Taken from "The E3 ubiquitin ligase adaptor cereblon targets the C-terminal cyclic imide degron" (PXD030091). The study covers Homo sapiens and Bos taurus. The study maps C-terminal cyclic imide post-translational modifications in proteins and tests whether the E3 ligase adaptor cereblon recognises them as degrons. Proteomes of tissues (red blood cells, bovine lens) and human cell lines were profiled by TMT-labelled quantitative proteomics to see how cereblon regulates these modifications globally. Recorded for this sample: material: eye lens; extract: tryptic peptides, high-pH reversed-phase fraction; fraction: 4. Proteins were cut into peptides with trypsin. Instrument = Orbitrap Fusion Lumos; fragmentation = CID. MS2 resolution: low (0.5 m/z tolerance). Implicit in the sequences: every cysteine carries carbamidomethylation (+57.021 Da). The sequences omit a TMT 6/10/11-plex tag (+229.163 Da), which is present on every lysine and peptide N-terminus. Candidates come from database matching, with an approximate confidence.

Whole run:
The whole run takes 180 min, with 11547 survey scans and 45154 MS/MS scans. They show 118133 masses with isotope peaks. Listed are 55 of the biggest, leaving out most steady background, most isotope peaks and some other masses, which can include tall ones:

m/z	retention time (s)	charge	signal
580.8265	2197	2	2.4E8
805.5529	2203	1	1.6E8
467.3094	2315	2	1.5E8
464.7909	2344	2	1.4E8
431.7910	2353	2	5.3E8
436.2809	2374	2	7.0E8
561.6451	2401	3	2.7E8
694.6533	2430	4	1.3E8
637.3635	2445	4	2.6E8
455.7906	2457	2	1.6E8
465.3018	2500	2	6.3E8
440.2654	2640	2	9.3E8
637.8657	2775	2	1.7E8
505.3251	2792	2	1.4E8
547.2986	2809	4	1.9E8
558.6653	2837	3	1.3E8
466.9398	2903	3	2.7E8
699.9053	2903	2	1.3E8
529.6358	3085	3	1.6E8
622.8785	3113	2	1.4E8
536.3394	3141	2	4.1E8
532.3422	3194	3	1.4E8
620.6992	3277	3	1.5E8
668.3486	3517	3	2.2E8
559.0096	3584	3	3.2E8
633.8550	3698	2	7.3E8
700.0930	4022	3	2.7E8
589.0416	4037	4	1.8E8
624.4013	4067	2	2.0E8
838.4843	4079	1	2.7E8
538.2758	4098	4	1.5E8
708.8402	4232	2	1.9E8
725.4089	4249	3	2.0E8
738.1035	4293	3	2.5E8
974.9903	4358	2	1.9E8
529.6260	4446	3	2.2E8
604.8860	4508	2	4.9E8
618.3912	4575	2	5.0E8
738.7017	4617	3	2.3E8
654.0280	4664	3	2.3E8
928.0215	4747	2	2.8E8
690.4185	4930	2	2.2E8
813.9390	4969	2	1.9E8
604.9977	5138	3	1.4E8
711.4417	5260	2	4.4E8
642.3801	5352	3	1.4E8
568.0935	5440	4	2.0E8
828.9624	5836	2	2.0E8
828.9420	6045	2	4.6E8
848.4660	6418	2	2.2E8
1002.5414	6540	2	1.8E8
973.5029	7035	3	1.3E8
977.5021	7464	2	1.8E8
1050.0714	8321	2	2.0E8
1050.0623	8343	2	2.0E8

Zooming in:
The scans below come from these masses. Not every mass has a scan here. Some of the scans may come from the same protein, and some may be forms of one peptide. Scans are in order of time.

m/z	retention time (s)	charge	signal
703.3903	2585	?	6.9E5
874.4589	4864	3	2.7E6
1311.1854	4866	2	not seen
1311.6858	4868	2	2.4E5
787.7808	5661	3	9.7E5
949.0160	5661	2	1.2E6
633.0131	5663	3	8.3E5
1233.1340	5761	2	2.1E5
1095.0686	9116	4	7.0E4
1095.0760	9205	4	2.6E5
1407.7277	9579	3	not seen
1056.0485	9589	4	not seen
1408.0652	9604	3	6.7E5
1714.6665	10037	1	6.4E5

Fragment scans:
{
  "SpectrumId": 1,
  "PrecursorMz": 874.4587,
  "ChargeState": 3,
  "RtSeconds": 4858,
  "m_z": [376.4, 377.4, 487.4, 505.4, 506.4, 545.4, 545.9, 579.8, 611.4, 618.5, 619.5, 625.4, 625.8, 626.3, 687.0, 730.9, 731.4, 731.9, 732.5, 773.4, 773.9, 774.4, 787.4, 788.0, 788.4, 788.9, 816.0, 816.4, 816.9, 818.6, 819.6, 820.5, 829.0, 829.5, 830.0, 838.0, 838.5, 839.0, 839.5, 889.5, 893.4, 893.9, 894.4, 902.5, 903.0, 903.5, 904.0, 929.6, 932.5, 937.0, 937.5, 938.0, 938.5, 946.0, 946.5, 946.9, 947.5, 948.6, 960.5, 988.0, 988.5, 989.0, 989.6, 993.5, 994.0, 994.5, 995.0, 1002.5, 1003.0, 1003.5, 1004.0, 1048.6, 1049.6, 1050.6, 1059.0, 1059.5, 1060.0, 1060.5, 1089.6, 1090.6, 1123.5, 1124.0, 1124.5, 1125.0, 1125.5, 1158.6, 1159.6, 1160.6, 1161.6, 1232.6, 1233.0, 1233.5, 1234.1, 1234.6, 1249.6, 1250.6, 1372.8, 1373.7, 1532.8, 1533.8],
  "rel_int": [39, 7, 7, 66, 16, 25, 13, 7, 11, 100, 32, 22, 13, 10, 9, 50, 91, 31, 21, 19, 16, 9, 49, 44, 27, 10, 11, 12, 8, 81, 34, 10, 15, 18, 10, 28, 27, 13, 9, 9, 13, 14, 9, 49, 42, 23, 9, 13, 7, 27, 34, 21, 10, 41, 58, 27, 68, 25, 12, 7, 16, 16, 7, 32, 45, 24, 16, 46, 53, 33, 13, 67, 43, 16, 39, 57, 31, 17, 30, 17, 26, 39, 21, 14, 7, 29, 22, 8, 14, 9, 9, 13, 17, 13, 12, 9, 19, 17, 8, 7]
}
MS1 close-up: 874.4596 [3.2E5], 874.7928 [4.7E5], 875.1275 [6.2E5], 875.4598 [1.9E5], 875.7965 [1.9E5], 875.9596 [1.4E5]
Peak assignments:
376.4 → y1 +K
505.4 → y2 +E
618.5 → y3 +L
731.4 → y4 +L
818.6 → y5 +S
947.5 → y6 +E
1048.6 → y7 +T
1161.6 → y8 +L
1372.8 → y10 +PN
687.0 → y10^2
1532.8 → y11 +C
889.5 → b5
960.5 → b6 +A
1089.6 → b7 +E
545.4 → b7^2
1249.6 → b8 +C
625.4 → b8^2
730.9 → b10^2 +PN
787.4 → b11^2 +L
838.0 → b12^2 +T
902.5 → b13^2 +E
946.0 → b14^2 +S
1003.0 → b15^2 +L
1059.5 → b16^2 +L
1124.0 → b17^2 +E
487.4 → y2-H2O
929.6 → y6-H2O
1232.6 → b8-NH3
829.0 → b12-H2O^2
932.5 → a6
377.4 → y1 13C
506.4 → y2 13C
619.5 → y3 13C
819.6 → y5 13C
948.6 → y6 13C
1049.6 → y7 13C
1090.6 → b7 13C
1250.6 → b8 13C
1373.7 → y10 13C
1533.8 → y11 13C
Sequence: RCELTAECPNLTESLLEK (prob. 0.99)
From: Beta-crystallin B3 (CRYBB3, P19141)

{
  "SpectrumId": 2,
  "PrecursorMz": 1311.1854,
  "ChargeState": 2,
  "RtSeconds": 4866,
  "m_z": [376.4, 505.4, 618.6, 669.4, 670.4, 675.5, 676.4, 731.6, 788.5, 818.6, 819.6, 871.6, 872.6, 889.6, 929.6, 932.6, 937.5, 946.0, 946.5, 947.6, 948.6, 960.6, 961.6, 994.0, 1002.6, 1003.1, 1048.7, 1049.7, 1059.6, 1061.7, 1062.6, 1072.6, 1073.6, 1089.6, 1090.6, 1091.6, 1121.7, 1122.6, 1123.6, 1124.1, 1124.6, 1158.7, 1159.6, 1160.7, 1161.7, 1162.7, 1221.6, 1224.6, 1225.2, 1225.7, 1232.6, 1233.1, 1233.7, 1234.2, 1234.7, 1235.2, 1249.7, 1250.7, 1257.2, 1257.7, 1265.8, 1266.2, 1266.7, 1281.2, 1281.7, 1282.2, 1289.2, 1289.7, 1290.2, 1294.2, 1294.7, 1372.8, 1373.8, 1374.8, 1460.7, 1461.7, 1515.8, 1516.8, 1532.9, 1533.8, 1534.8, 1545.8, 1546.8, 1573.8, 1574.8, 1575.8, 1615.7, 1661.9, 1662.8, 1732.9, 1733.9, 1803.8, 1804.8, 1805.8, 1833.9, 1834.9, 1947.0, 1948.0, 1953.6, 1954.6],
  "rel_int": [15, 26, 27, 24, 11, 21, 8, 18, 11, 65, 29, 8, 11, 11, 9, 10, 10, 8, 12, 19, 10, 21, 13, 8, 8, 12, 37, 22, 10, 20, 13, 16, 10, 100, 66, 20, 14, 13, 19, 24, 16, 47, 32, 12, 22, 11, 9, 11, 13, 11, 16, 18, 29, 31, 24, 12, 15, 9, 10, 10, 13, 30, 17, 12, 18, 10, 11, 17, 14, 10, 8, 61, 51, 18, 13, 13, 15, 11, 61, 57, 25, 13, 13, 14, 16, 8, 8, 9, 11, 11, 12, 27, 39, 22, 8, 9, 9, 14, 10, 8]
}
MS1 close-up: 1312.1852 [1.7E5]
Same neutral mass as scan 1, in a different charge state and at about the same time. Shared peaks include that scan's y3, y4, y5, y6, y7, y8, y10 and y11.
Peak assignments:
376.4 → y1 +K
505.4 → y2 +E
618.6 → y3 +L
731.6 → y4 +L
818.6 → y5 +S
947.6 → y6 +E
1048.7 → y7 +T
1161.7 → y8 +L
1372.8 → y10 +PN
1532.9 → y11 +C
1661.9 → y12 +E
1732.9 → y13 +A
1833.9 → y14 +T
1947.0 → y15 +L
675.5 → b3 +RCE
788.5 → b4 +L
889.6 → b5 +T
960.6 → b6 +A
1089.6 → b7 +E
1249.7 → b8 +C
1460.7 → b10 +PN
1573.8 → b11 +L
1803.8 → b13 +TE
946.0 → b14^2 +S
1002.6 → b15^2 +L
929.6 → y6-H2O
1515.8 → y11-NH3
871.6 → b5-H2O
872.6 → b5-NH3
1072.6 → b7-NH3
1232.6 → b8-NH3
932.6 → a6
1061.7 → a7
1221.6 → a8
1545.8 → a11
676.4 → b3 13C
819.6 → y5 13C
948.6 → y6 13C
961.6 → b6 13C
1049.7 → y7 13C
1073.6 → b7-NH3 13C
1090.6 → b7 13C
1162.7 → y8 13C
1250.7 → b8 13C
1373.8 → y10 13C
1461.7 → b10 13C
1516.8 → y11-NH3 13C
1533.8 → y11 13C
1574.8 → b11 13C
1662.8 → y12 13C
1733.9 → y13 13C
1834.9 → y14 13C
1948.0 → y15 13C
Sequence: RCELTAECPNLTESLLEK (prob. 0.99)
From: Beta-crystallin B3 (CRYBB3, P19141)

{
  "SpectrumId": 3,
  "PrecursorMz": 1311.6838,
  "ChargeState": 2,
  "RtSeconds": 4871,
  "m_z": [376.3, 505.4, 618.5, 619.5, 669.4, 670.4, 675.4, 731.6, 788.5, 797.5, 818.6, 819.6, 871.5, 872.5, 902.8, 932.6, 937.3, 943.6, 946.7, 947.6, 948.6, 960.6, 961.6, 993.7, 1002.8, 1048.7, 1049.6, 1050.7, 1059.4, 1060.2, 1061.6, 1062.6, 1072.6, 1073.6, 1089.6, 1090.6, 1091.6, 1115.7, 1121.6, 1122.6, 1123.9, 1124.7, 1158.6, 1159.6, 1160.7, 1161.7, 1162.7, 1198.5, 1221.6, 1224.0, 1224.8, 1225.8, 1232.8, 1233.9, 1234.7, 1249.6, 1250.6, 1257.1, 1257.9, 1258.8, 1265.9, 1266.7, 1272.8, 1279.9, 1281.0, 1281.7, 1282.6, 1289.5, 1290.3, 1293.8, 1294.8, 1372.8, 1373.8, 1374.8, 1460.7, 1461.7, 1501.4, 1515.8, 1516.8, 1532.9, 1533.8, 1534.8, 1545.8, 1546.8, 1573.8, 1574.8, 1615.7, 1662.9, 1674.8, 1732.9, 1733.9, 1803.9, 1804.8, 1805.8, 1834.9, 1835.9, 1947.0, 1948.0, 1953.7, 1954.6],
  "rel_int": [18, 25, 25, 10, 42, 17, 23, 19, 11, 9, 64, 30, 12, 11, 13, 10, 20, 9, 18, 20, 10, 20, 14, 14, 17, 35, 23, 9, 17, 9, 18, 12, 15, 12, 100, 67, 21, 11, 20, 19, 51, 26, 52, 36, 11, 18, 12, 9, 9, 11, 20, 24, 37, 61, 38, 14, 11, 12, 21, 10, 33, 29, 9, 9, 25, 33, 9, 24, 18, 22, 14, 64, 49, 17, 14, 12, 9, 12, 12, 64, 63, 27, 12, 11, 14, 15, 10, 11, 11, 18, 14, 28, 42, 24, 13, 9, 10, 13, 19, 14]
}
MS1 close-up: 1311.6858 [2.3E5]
Against scan 2, the neutral mass is about 1.00 Da heavier. Recurring here: scan 2's y1, y2, y3, y4, y5, y6, y7 and y8.
Peak assignments:
376.3 → y1 +K
505.4 → y2 +E
618.5 → y3 +L
731.6 → y4 +L
818.6 → y5 +S
947.6 → y6 +E
1048.7 → y7 +T
1161.7 → y8 +L
1373.8 → y10 +PN[+0.9840]
1533.8 → y11 +C
1662.9 → y12 +E
1733.9 → y13 +A
1834.9 → y14 +T
1948.0 → y15 +L
675.4 → b3 +RCE
788.5 → b4 +L
960.6 → b6 +TA
1089.6 → b7 +E
1249.6 → b8 +C
1574.8 → b11 +PN[+0.9840]L
1804.8 → b13 +TE
946.7 → b14^2 +S
1515.8 → y11-H2O
871.5 → b5-H2O
943.6 → b6-NH3
1072.6 → b7-NH3
932.6 → a6
1061.6 → a7
1221.6 → a8
619.5 → y3 13C
819.6 → y5 13C
948.6 → y6 13C
961.6 → b6 13C
1049.6 → y7 13C
1073.6 → b7-NH3 13C
1090.6 → b7 13C
1162.7 → y8 13C
1250.6 → b8 13C
1374.8 → y10 13C
1534.8 → y11 13C
1805.8 → b13 13C
1835.9 → y14 13C
Sequence: RCELTAECPN[+0.9840]LTESLLEK (prob. 0.75); or RCELTAECPNLTESLLEK picked at isotope +1 (prob. 0.15)
Either deamidation, or the instrument picked a heavier isotope.
From: Beta-crystallin B3 (CRYBB3, P19141)

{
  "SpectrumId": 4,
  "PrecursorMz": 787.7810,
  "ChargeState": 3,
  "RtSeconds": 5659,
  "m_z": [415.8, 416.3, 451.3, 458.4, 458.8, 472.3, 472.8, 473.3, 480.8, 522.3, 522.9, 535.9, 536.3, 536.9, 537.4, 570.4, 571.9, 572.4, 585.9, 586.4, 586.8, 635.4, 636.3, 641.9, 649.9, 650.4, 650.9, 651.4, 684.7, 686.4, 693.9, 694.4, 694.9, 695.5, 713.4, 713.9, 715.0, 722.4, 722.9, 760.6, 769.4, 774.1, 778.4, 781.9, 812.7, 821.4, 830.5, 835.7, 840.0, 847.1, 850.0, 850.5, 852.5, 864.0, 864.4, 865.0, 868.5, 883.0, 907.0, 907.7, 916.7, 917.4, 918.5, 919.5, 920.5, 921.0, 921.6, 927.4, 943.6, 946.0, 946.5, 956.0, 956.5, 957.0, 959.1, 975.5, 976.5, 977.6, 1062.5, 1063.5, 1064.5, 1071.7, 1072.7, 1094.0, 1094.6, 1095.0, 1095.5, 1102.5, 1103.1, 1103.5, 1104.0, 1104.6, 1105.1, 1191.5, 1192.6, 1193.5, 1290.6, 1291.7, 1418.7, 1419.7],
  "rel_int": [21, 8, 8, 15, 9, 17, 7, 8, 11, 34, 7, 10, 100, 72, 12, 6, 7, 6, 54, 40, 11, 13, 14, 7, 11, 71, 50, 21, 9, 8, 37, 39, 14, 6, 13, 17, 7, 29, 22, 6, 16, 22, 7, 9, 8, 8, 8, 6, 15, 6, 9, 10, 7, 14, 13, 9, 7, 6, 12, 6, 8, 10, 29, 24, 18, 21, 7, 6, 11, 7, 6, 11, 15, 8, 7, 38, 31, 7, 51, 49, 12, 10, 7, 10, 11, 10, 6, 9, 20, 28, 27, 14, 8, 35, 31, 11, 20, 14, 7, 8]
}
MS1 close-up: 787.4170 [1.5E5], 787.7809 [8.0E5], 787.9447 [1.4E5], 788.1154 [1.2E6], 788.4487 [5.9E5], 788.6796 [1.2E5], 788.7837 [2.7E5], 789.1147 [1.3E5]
Peak assignments:
451.3 → y3 +FER
522.3 → y4 +A
635.4 → y5 +L
821.4 → y6 +W
918.5 → y7 +P
975.5 → y8 +G
1062.5 → y9 +S
1191.5 → y10 +E
1290.6 → y11 +V
1418.7 → y12 +Q
686.4 → b2 +KV
830.5 → b4 +GS
415.8 → b4^2
943.6 → b5 +I
472.3 → b5^2
1071.7 → b6 +Q
536.3 → b6^2
585.9 → b7^2 +V
650.4 → b8^2 +E
694.4 → b9^2 +S
722.4 → b10^2 +G
864.0 → b12^2 +PW
921.0 → b13^2 +L
956.5 → b14^2 +A
1094.6 → b16^2 +FE
522.9 → y9-H2O^2
713.4 → b10-H2O^2
781.9 → parent-H2O^3
1072.7 → b6 13C
1192.6 → y10 13C
1291.7 → y11 13C
Sequence: KVGSIQVESGPWLAFER (prob. 0.99)
From: Beta-crystallin B3 (CRYBB3, P19141)

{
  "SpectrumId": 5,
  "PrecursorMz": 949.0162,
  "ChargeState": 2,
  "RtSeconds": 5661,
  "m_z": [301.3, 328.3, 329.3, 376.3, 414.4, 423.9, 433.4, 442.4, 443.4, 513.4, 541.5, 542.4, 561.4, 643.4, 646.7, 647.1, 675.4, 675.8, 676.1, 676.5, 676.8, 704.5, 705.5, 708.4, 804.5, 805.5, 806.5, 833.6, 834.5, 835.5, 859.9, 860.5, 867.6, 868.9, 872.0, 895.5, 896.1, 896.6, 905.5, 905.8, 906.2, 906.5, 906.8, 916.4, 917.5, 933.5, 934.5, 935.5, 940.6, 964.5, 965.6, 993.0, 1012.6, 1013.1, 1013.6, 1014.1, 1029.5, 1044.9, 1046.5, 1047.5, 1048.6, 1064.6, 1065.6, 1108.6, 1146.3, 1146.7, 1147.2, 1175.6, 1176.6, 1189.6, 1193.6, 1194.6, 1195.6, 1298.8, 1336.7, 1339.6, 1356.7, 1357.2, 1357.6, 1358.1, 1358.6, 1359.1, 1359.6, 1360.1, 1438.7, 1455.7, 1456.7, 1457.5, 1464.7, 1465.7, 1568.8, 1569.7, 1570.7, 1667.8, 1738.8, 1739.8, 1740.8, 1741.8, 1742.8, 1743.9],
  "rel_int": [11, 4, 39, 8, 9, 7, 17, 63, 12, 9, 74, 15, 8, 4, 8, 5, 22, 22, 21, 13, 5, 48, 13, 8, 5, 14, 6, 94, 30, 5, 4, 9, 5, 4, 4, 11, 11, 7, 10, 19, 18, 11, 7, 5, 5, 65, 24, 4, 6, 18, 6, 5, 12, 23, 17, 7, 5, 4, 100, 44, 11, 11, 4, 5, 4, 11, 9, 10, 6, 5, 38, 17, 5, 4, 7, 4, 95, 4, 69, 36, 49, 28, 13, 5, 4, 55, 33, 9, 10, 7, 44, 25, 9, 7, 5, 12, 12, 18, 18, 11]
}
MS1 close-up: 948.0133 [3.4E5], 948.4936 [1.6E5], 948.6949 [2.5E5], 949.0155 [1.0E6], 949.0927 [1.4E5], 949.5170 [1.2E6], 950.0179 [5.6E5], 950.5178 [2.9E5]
Peak assignments:
376.3 → y1 +K
433.4 → y2 +G
561.4 → y3 +Q
708.4 → y4 +F
933.5 → y6 +E[-18.0106]N
1064.6 → y7 +M
1193.6 → y8 +E
1356.7 → y9 +Y
1455.7 → y10 +V
1568.8 → y11 +I
329.3 → b1 +V
442.4 → b2 +I
541.5 → b3 +V
704.5 → b4 +Y
833.6 → b5 +E
964.5 → b6 +M
1189.6 → b8 +E[-18.0106]N
1336.7 → b9 +F
1464.7 → b10 +Q
804.5 → y5-H2O
1175.6 → y8-H2O
1339.6 → y9-NH3
1438.7 → y10-NH3
301.3 → a1
414.4 → a2
513.4 → a3
805.5 → a5 or y5-NH3
443.4 → b2 13C
542.4 → b3 13C
705.5 → b4 13C
834.5 → b5 13C
934.5 → y6 13C
965.6 → b6 13C
1065.6 → y7 13C
1194.6 → y8 13C
1456.7 → y10 13C
1465.7 → b10 13C
1569.7 → y11 13C
Sequence: VIVYEME[-18.0106]NFQGK (prob. 0.90)
From: Beta-crystallin B3 (CRYBB3, P19141)

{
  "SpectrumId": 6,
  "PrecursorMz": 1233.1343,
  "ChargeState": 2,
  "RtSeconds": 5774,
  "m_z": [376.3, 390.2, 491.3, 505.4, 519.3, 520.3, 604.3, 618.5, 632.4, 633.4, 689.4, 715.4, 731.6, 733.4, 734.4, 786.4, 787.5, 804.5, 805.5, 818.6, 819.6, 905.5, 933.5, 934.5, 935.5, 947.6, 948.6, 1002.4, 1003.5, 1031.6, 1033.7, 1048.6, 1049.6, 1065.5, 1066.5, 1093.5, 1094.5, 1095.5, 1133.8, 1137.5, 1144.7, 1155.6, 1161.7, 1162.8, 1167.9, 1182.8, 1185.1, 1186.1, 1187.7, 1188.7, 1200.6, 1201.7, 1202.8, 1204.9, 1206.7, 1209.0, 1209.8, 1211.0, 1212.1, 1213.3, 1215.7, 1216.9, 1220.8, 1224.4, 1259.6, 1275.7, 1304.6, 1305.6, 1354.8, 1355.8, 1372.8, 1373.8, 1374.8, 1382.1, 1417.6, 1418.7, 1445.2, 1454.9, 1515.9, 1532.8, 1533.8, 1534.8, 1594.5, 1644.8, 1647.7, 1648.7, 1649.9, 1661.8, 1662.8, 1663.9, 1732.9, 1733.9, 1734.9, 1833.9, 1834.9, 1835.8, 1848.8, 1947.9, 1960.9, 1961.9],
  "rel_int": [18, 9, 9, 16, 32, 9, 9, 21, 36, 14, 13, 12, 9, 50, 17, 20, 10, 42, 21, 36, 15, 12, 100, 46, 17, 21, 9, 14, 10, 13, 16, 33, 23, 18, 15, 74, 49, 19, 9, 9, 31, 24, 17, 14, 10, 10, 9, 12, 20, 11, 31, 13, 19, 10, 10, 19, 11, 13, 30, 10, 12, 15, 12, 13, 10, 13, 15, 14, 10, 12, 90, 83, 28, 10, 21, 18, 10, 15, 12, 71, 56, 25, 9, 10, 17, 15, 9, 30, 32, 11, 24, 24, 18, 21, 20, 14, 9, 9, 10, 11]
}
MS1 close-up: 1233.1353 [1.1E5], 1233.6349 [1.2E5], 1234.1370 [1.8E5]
Relative to scan 1, this peptide measures about 156.10 Da lighter. The peaks in common include that scan's y3, y4, y5, y6, y7, y8, y10 and y11. Moved by the same mass: that scan's b5 to 733.4 (b4 here), b6 to 804.5 (b5 here), b7 to 933.5 (b6 here), b8 to 1093.5 (b7 here).
Peak assignments:
376.3 → y1 +K
505.4 → y2 +E
618.5 → y3 +L
731.6 → y4 +L
818.6 → y5 +S
947.6 → y6 +E
1048.6 → y7 +T
1161.7 → y8 +L
1275.7 → y9 +N
1372.8 → y10 +P
1532.8 → y11 +C
1661.8 → y12 +E
1732.9 → y13 +A
1833.9 → y14 +T
390.2 → b1 +C
519.3 → b2 +E
632.4 → b3 +L
733.4 → b4 +T
804.5 → b5 +A
933.5 → b6 +E
1093.5 → b7 +C
1304.6 → b9 +PN
1417.6 → b10 +L
1647.7 → b12 +TE
1960.9 → b15 +SLL
1031.6 → y7-NH3
1144.7 → y8-NH3
1354.8 → y10-H2O
1355.8 → y10-NH3
715.4 → b4-H2O
786.4 → b5-H2O
491.3 → a2
604.3 → a3
905.5 → a6
1065.5 → a7
1224.4 → parent-H2O^2
520.3 → b2 13C
633.4 → b3 13C
734.4 → b4 13C
787.5 → b5-H2O 13C
805.5 → b5 13C
819.6 → y5 13C
934.5 → b6 13C
948.6 → y6 13C
1049.6 → y7 13C
1094.5 → b7 13C
1162.8 → y8 13C
1305.6 → b9 13C
1373.8 → y10 13C
1418.7 → b10 13C
1533.8 → y11 13C
1648.7 → b12 13C
1662.8 → y12 13C
1733.9 → y13 13C
1834.9 → y14 13C
1961.9 → b15 13C
Sequence: CELTAECPNLTESLLEK (prob. 0.99)
From: Beta-crystallin B3 (CRYBB3, P19141)

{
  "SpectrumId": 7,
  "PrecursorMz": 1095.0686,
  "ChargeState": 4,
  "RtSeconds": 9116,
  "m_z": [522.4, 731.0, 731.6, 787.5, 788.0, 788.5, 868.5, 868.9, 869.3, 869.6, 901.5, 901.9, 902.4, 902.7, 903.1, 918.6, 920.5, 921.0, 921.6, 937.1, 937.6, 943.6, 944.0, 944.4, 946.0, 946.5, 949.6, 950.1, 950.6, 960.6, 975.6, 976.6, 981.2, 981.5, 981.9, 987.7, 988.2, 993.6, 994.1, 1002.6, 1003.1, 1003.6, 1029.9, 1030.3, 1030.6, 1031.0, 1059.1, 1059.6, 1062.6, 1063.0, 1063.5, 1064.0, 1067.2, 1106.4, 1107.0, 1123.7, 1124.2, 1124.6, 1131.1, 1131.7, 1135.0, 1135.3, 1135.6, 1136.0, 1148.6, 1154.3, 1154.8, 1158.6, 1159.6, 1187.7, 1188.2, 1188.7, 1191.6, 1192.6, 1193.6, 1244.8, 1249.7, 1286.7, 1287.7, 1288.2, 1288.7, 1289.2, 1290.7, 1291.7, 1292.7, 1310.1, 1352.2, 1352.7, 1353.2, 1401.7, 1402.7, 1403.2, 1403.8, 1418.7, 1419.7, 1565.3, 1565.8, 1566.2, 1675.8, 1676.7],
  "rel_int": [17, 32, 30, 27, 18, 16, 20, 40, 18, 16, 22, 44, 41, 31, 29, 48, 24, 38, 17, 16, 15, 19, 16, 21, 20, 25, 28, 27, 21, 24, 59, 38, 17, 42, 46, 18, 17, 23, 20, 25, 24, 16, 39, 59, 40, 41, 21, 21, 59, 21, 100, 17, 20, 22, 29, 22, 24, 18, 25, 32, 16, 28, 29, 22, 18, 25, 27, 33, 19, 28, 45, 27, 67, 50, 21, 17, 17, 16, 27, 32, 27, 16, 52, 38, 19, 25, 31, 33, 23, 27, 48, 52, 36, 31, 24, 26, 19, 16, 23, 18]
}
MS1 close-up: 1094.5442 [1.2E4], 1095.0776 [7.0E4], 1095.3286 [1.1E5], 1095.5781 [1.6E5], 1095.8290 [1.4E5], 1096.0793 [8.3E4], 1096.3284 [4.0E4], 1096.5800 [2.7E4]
Relative to scan 2, the neutral mass is about 1755.89 Da heavier. The peaks in common include that scan's b6, b8, b14^2 and b15^2.
Peak assignments:
522.4 → y4
918.6 → y7 +PWL
975.6 → y8 +G
1062.6 → y9 +S
1191.6 → y10 +E
1290.7 → y11 +V
1418.7 → y12 +Q
1675.8 → y15 +GSI
1131.1 → y18^2 +EKV
1187.7 → y19^2 +L
1287.7 → y21^2 +SL
1352.7 → y22^2 +E
1403.2 → y23^2 +T
960.6 → b6
1249.7 → b8 +EC
731.0 → b10^2 +PN
787.5 → b11^2 +L
946.0 → b14^2 +TES
1002.6 → b15^2 +L
1059.1 → b16^2 +L
1123.7 → b17^2 +E
868.9 → b18^3 +K
1030.3 → b23^3
901.5 → y7-NH3 or b19^3
1401.7 → y12-NH3 or b33^3
976.6 → y8 13C
1192.6 → y10 13C
1291.7 → y11 13C
1419.7 → y12 13C
1676.7 → y15 13C
Sequence: RCELTAECPNLTESLLEKVGSIQVESGPWLAFER (prob. 0.99)
From: Beta-crystallin B3 (CRYBB3, P19141)

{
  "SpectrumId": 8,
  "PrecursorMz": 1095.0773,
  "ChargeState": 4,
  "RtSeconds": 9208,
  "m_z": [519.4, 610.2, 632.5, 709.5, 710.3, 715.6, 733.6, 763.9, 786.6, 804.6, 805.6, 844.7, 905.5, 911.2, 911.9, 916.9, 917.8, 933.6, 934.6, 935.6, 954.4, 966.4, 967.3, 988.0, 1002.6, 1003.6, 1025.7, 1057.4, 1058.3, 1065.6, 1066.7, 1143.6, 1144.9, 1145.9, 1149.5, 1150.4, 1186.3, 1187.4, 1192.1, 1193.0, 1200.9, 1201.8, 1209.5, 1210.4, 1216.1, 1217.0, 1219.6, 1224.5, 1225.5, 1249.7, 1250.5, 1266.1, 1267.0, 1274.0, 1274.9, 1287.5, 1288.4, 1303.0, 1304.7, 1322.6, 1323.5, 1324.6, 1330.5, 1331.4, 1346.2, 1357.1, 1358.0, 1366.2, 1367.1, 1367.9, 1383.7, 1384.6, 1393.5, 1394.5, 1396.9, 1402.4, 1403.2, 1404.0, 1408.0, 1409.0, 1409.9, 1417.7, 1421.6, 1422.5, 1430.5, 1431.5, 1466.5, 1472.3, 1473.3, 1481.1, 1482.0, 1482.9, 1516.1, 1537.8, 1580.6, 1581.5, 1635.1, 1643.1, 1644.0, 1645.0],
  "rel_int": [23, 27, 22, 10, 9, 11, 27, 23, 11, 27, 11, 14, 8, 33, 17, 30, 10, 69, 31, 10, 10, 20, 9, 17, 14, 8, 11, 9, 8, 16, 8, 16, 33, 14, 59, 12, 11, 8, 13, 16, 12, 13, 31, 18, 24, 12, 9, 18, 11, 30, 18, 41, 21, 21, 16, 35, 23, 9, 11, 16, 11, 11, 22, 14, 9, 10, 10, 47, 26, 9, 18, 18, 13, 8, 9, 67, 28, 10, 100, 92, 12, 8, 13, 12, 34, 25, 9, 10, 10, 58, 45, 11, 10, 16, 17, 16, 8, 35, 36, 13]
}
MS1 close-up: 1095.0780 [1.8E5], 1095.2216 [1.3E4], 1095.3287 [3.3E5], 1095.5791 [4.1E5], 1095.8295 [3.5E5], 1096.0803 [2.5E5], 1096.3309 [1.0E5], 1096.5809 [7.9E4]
Relative to scan 6, the neutral mass is about 1912.03 Da heavier. The peaks in common include scan 6's b2, b3, b4, b5, b6, b9 and b10.
Peak assignments:
916.9 → y16^2
966.4 → y17^2 +V
1144.9 → y18^2 +K
1209.5 → y19^2 +E
1266.1 → y20^2 +L
1322.6 → y21^2 +L
1366.2 → y22^2 +S
911.2 → y22^3
1430.5 → y23^2 +E
1481.1 → y24^2 +T
1537.8 → y25^2 +L
1643.1 → y27^2 +PN
1287.5 → y32^3
519.4 → b2 +CE
632.5 → b3 +L
733.6 → b4 +T
804.6 → b5 +A
933.6 → b6 +E
1304.7 → b9 +CPN
1417.7 → b10 +L
1224.5 → b17^2
1274.0 → b18^2 +V
1402.4 → b21^2 +GSI
1466.5 → b22^2 +Q
1516.1 → b23^2 +V
1580.6 → b24^2 +E
1201.8 → y10-NH3
786.6 → b5-H2O
805.6 → b5 13C
934.6 → b6 13C
Sequence: CELTAECPNLTESLLEKVGSIQVESGPWLAFERR (prob. 0.90)
From: Beta-crystallin B3 (CRYBB3, P19141)

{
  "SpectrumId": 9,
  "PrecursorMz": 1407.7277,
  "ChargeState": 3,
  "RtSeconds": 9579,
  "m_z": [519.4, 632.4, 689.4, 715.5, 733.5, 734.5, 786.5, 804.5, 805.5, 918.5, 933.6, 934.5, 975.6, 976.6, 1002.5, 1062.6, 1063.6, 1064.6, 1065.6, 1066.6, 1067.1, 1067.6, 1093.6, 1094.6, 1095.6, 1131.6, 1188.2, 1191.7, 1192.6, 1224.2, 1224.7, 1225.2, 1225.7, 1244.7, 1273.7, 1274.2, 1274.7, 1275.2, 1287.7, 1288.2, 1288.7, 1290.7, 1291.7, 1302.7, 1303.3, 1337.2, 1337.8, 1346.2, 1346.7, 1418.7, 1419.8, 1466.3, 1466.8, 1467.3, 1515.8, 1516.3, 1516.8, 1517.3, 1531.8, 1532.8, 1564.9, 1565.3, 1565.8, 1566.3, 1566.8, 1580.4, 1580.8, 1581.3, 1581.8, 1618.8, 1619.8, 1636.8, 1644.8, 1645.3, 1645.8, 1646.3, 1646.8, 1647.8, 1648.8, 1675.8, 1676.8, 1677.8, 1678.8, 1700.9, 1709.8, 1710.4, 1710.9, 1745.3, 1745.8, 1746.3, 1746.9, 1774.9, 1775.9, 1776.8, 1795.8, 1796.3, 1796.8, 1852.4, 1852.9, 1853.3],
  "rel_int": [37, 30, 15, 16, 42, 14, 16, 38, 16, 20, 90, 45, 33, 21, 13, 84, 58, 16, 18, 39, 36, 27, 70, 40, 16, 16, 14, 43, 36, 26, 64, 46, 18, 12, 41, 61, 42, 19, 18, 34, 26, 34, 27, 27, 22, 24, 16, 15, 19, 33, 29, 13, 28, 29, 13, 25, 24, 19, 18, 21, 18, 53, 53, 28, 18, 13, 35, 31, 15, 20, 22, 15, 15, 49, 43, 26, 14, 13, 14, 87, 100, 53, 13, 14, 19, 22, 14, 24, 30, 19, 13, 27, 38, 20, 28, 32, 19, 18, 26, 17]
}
Against scan 7, this peptide measures about 156.08 Da lighter. The peaks in common include that scan's y7, y8, y9, y10, y11, y12 and y15. Moved by the same mass: scan 7's b6 to 804.5 (b5 here), b8 to 1093.6 (b7 here).
Peak assignments:
918.5 → y7
975.6 → y8 +G
1062.6 → y9 +S
1191.7 → y10 +E
1290.7 → y11 +V
1418.7 → y12 +Q
1531.8 → y13 +I
1618.8 → y14 +S
1675.8 → y15 +G
1774.9 → y16 +V
1066.6 → y17^2 +K
1565.3 → y26^2
1645.3 → y27^2 +C
1745.3 → y29^2 +AE
1795.8 → y30^2 +T
1852.4 → y31^2 +L
519.4 → b2 +CE
632.4 → b3 +L
733.5 → b4 +T
804.5 → b5 +A
933.6 → b6 +E
1093.6 → b7 +C
1224.2 → b17^2
1273.7 → b18^2 +V
1466.3 → b22^2
1580.4 → b24^2 +VE
715.5 → b4-H2O
786.5 → b5-H2O
1065.6 → a7
1619.8 → a12
1287.7 → y21^2 or b9-NH3
1516.3 → y25^2 or b23^2
734.5 → b4 13C
805.5 → b5 13C
934.5 → b6 13C
976.6 → y8 13C
1063.6 → y9 13C
1094.6 → b7 13C
1192.6 → y10 13C
1291.7 → y11 13C
1419.8 → y12 13C
1676.8 → y15 13C
Sequence: CELTAECPNLTESLLEKVGSIQVESGPWLAFER (prob. 0.99)
From: Beta-crystallin B3 (CRYBB3, P19141)

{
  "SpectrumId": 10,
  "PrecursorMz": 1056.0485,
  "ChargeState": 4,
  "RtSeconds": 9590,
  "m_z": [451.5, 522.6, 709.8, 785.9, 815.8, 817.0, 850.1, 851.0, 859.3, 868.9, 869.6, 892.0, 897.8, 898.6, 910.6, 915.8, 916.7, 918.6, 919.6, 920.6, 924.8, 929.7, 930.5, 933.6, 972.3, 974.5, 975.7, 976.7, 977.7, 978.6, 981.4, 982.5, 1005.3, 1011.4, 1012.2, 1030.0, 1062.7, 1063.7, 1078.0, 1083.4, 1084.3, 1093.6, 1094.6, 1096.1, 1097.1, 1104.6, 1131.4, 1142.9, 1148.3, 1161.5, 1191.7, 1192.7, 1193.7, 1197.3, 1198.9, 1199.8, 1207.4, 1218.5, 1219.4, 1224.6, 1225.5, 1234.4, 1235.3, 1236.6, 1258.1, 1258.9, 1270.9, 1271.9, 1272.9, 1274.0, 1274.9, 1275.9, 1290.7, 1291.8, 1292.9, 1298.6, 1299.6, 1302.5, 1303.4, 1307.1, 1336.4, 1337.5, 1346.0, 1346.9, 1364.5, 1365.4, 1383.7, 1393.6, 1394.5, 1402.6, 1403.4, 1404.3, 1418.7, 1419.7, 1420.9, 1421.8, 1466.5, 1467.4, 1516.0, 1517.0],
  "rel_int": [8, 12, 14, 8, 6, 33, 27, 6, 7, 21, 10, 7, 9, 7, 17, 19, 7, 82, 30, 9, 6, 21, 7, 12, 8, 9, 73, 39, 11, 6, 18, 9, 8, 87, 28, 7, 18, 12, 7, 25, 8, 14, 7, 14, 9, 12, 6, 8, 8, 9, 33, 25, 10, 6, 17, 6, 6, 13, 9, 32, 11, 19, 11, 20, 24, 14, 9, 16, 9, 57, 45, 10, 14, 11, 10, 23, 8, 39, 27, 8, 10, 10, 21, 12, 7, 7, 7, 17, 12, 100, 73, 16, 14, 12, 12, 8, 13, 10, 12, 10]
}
Same neutral mass as scan 9, at another charge and at about the same time. The peaks in common include scan 9's b18^2, b22^2, y7, y8, y9, y10, y11 and y12.
Peak assignments:
451.5 → y3 +FER
522.6 → y4 +A
918.6 → y7 +PWL
975.7 → y8 +G
1062.7 → y9 +S
1191.7 → y10 +E
1290.7 → y11 +V
1418.7 → y12 +Q
1131.4 → y18^2
1011.4 → y25^3
933.6 → b6
1093.6 → b7 +C
1224.6 → b17^2
1274.0 → b18^2 +V
1302.5 → b19^2 +G
1346.0 → b20^2 +S
1402.6 → b21^2 +I
1466.5 → b22^2 +Q
1516.0 → b23^2 +V
919.6 → y7 13C
976.7 → y8 13C
1063.7 → y9 13C
1094.6 → b7 13C
1192.7 → y10 13C
1291.8 → y11 13C
1419.7 → y12 13C
Sequence: CELTAECPNLTESLLEKVGSIQVESGPWLAFER (prob. 0.99)
From: Beta-crystallin B3 (CRYBB3, P19141)

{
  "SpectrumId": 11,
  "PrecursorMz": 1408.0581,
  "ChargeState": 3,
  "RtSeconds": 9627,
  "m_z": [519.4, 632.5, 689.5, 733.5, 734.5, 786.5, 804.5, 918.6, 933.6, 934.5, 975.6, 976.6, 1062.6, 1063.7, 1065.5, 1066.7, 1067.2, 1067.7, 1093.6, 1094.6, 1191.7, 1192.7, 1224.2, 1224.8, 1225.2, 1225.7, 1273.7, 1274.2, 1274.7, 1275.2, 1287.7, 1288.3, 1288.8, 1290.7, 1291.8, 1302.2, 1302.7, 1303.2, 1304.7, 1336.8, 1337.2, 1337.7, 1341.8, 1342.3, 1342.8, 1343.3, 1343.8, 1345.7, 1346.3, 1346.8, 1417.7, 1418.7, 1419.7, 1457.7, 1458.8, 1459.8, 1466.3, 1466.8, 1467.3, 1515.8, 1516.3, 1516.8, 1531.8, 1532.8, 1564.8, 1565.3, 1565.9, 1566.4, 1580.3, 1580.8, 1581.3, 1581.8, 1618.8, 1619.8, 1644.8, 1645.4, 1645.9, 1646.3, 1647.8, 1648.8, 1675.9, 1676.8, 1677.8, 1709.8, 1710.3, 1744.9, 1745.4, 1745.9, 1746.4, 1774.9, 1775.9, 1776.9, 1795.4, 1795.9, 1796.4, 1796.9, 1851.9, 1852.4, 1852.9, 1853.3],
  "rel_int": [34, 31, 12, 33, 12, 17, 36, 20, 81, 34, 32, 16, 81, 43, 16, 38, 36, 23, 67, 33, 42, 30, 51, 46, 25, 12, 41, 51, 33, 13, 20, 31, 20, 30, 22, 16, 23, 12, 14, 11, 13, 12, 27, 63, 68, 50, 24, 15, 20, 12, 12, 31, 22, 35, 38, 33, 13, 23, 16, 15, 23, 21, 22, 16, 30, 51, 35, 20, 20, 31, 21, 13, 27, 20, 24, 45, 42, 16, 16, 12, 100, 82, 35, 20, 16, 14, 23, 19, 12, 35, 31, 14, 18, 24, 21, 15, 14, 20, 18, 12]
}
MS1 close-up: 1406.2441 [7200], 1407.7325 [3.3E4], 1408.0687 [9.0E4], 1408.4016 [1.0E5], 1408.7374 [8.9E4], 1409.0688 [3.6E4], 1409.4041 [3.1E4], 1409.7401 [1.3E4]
Peak assignments:
918.6 → y7
975.6 → y8 +G
1062.6 → y9 +S
1191.7 → y10 +E
1290.7 → y11 +V
1418.7 → y12 +Q
1531.8 → y13 +I
1618.8 → y14 +S
1675.9 → y15 +G
1774.9 → y16 +V
1066.7 → y17^2 +K
1565.3 → y26^2
1645.4 → y27^2 +C
1709.8 → y28^2 +E
1744.9 → y29^2 +A
1795.4 → y30^2 +T
1852.4 → y31^2 +L
519.4 → b2 +CE
632.5 → b3 +L
733.5 → b4 +T
804.5 → b5 +A
933.6 → b6 +E
1093.6 → b7 +C
1304.7 → b9 +PN
1417.7 → b10 +L
1647.8 → b12 +TE
1224.2 → b17^2
1302.2 → b19^2 +VG
1345.7 → b20^2 +S
1466.3 → b22^2 +IQ
1515.8 → b23^2 +V
1580.3 → b24^2 +E
786.5 → b5-H2O
1336.8 → b20-H2O^2
1273.7 → b18^2 or y11-NH3
1287.7 → y21^2 or b9-NH3
734.5 → b4 13C
934.5 → b6 13C
976.6 → y8 13C
1063.7 → y9 13C
1094.6 → b7 13C
1192.7 → y10 13C
1291.8 → y11 13C
1419.7 → y12 13C
1532.8 → y13 13C
1619.8 → y14 13C
1648.8 → b12 13C
1676.8 → y15 13C
1775.9 → y16 13C
Sequence: CELTAECPNLTESLLEKVGSIQVESGPWLAFER picked at isotope +1 (prob. 0.80); or CELTAECPNLTESLLEKVGSIQ[+0.9840]VESGPWLAFER (prob. 0.05)
Either deamidation, or the instrument picked a heavier isotope.
From: Beta-crystallin B3 (CRYBB3, P19141)

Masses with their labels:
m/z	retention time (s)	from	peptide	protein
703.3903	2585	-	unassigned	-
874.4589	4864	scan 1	RCELTAECPNLTESLLEK	CRYBB3
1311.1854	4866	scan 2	RCELTAECPNLTESLLEK	CRYBB3
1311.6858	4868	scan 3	RCELTAECPN[+0.9840]LTESLLEK (uncertain)	CRYBB3
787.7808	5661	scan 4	KVGSIQVESGPWLAFER	CRYBB3
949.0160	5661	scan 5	VIVYEME[-18.0106]NFQGK	CRYBB3
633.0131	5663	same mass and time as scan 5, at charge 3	VIVYEME[-18.0106]NFQGK	CRYBB3
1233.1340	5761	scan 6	CELTAECPNLTESLLEK	CRYBB3
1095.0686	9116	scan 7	RCELTAECPNLTESLLEKVGSIQVESGPWLAFER	CRYBB3
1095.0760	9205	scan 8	CELTAECPNLTESLLEKVGSIQVESGPWLAFERR	CRYBB3
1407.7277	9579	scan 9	CELTAECPNLTESLLEKVGSIQVESGPWLAFER	CRYBB3
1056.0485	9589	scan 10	CELTAECPNLTESLLEKVGSIQVESGPWLAFER	CRYBB3
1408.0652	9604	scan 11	CELTAECPNLTESLLEKVGSIQVESGPWLAFER picked at isotope +1 (uncertain)	CRYBB3
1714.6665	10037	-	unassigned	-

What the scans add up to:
- Scans 1, 2, 3, 4, 5, 6, 7, 8, 9, 10 and 11: 7 peptides of Beta-crystallin B3 (CRYBB3, P19141). These scans cover residues 26-72 of its 211 residues.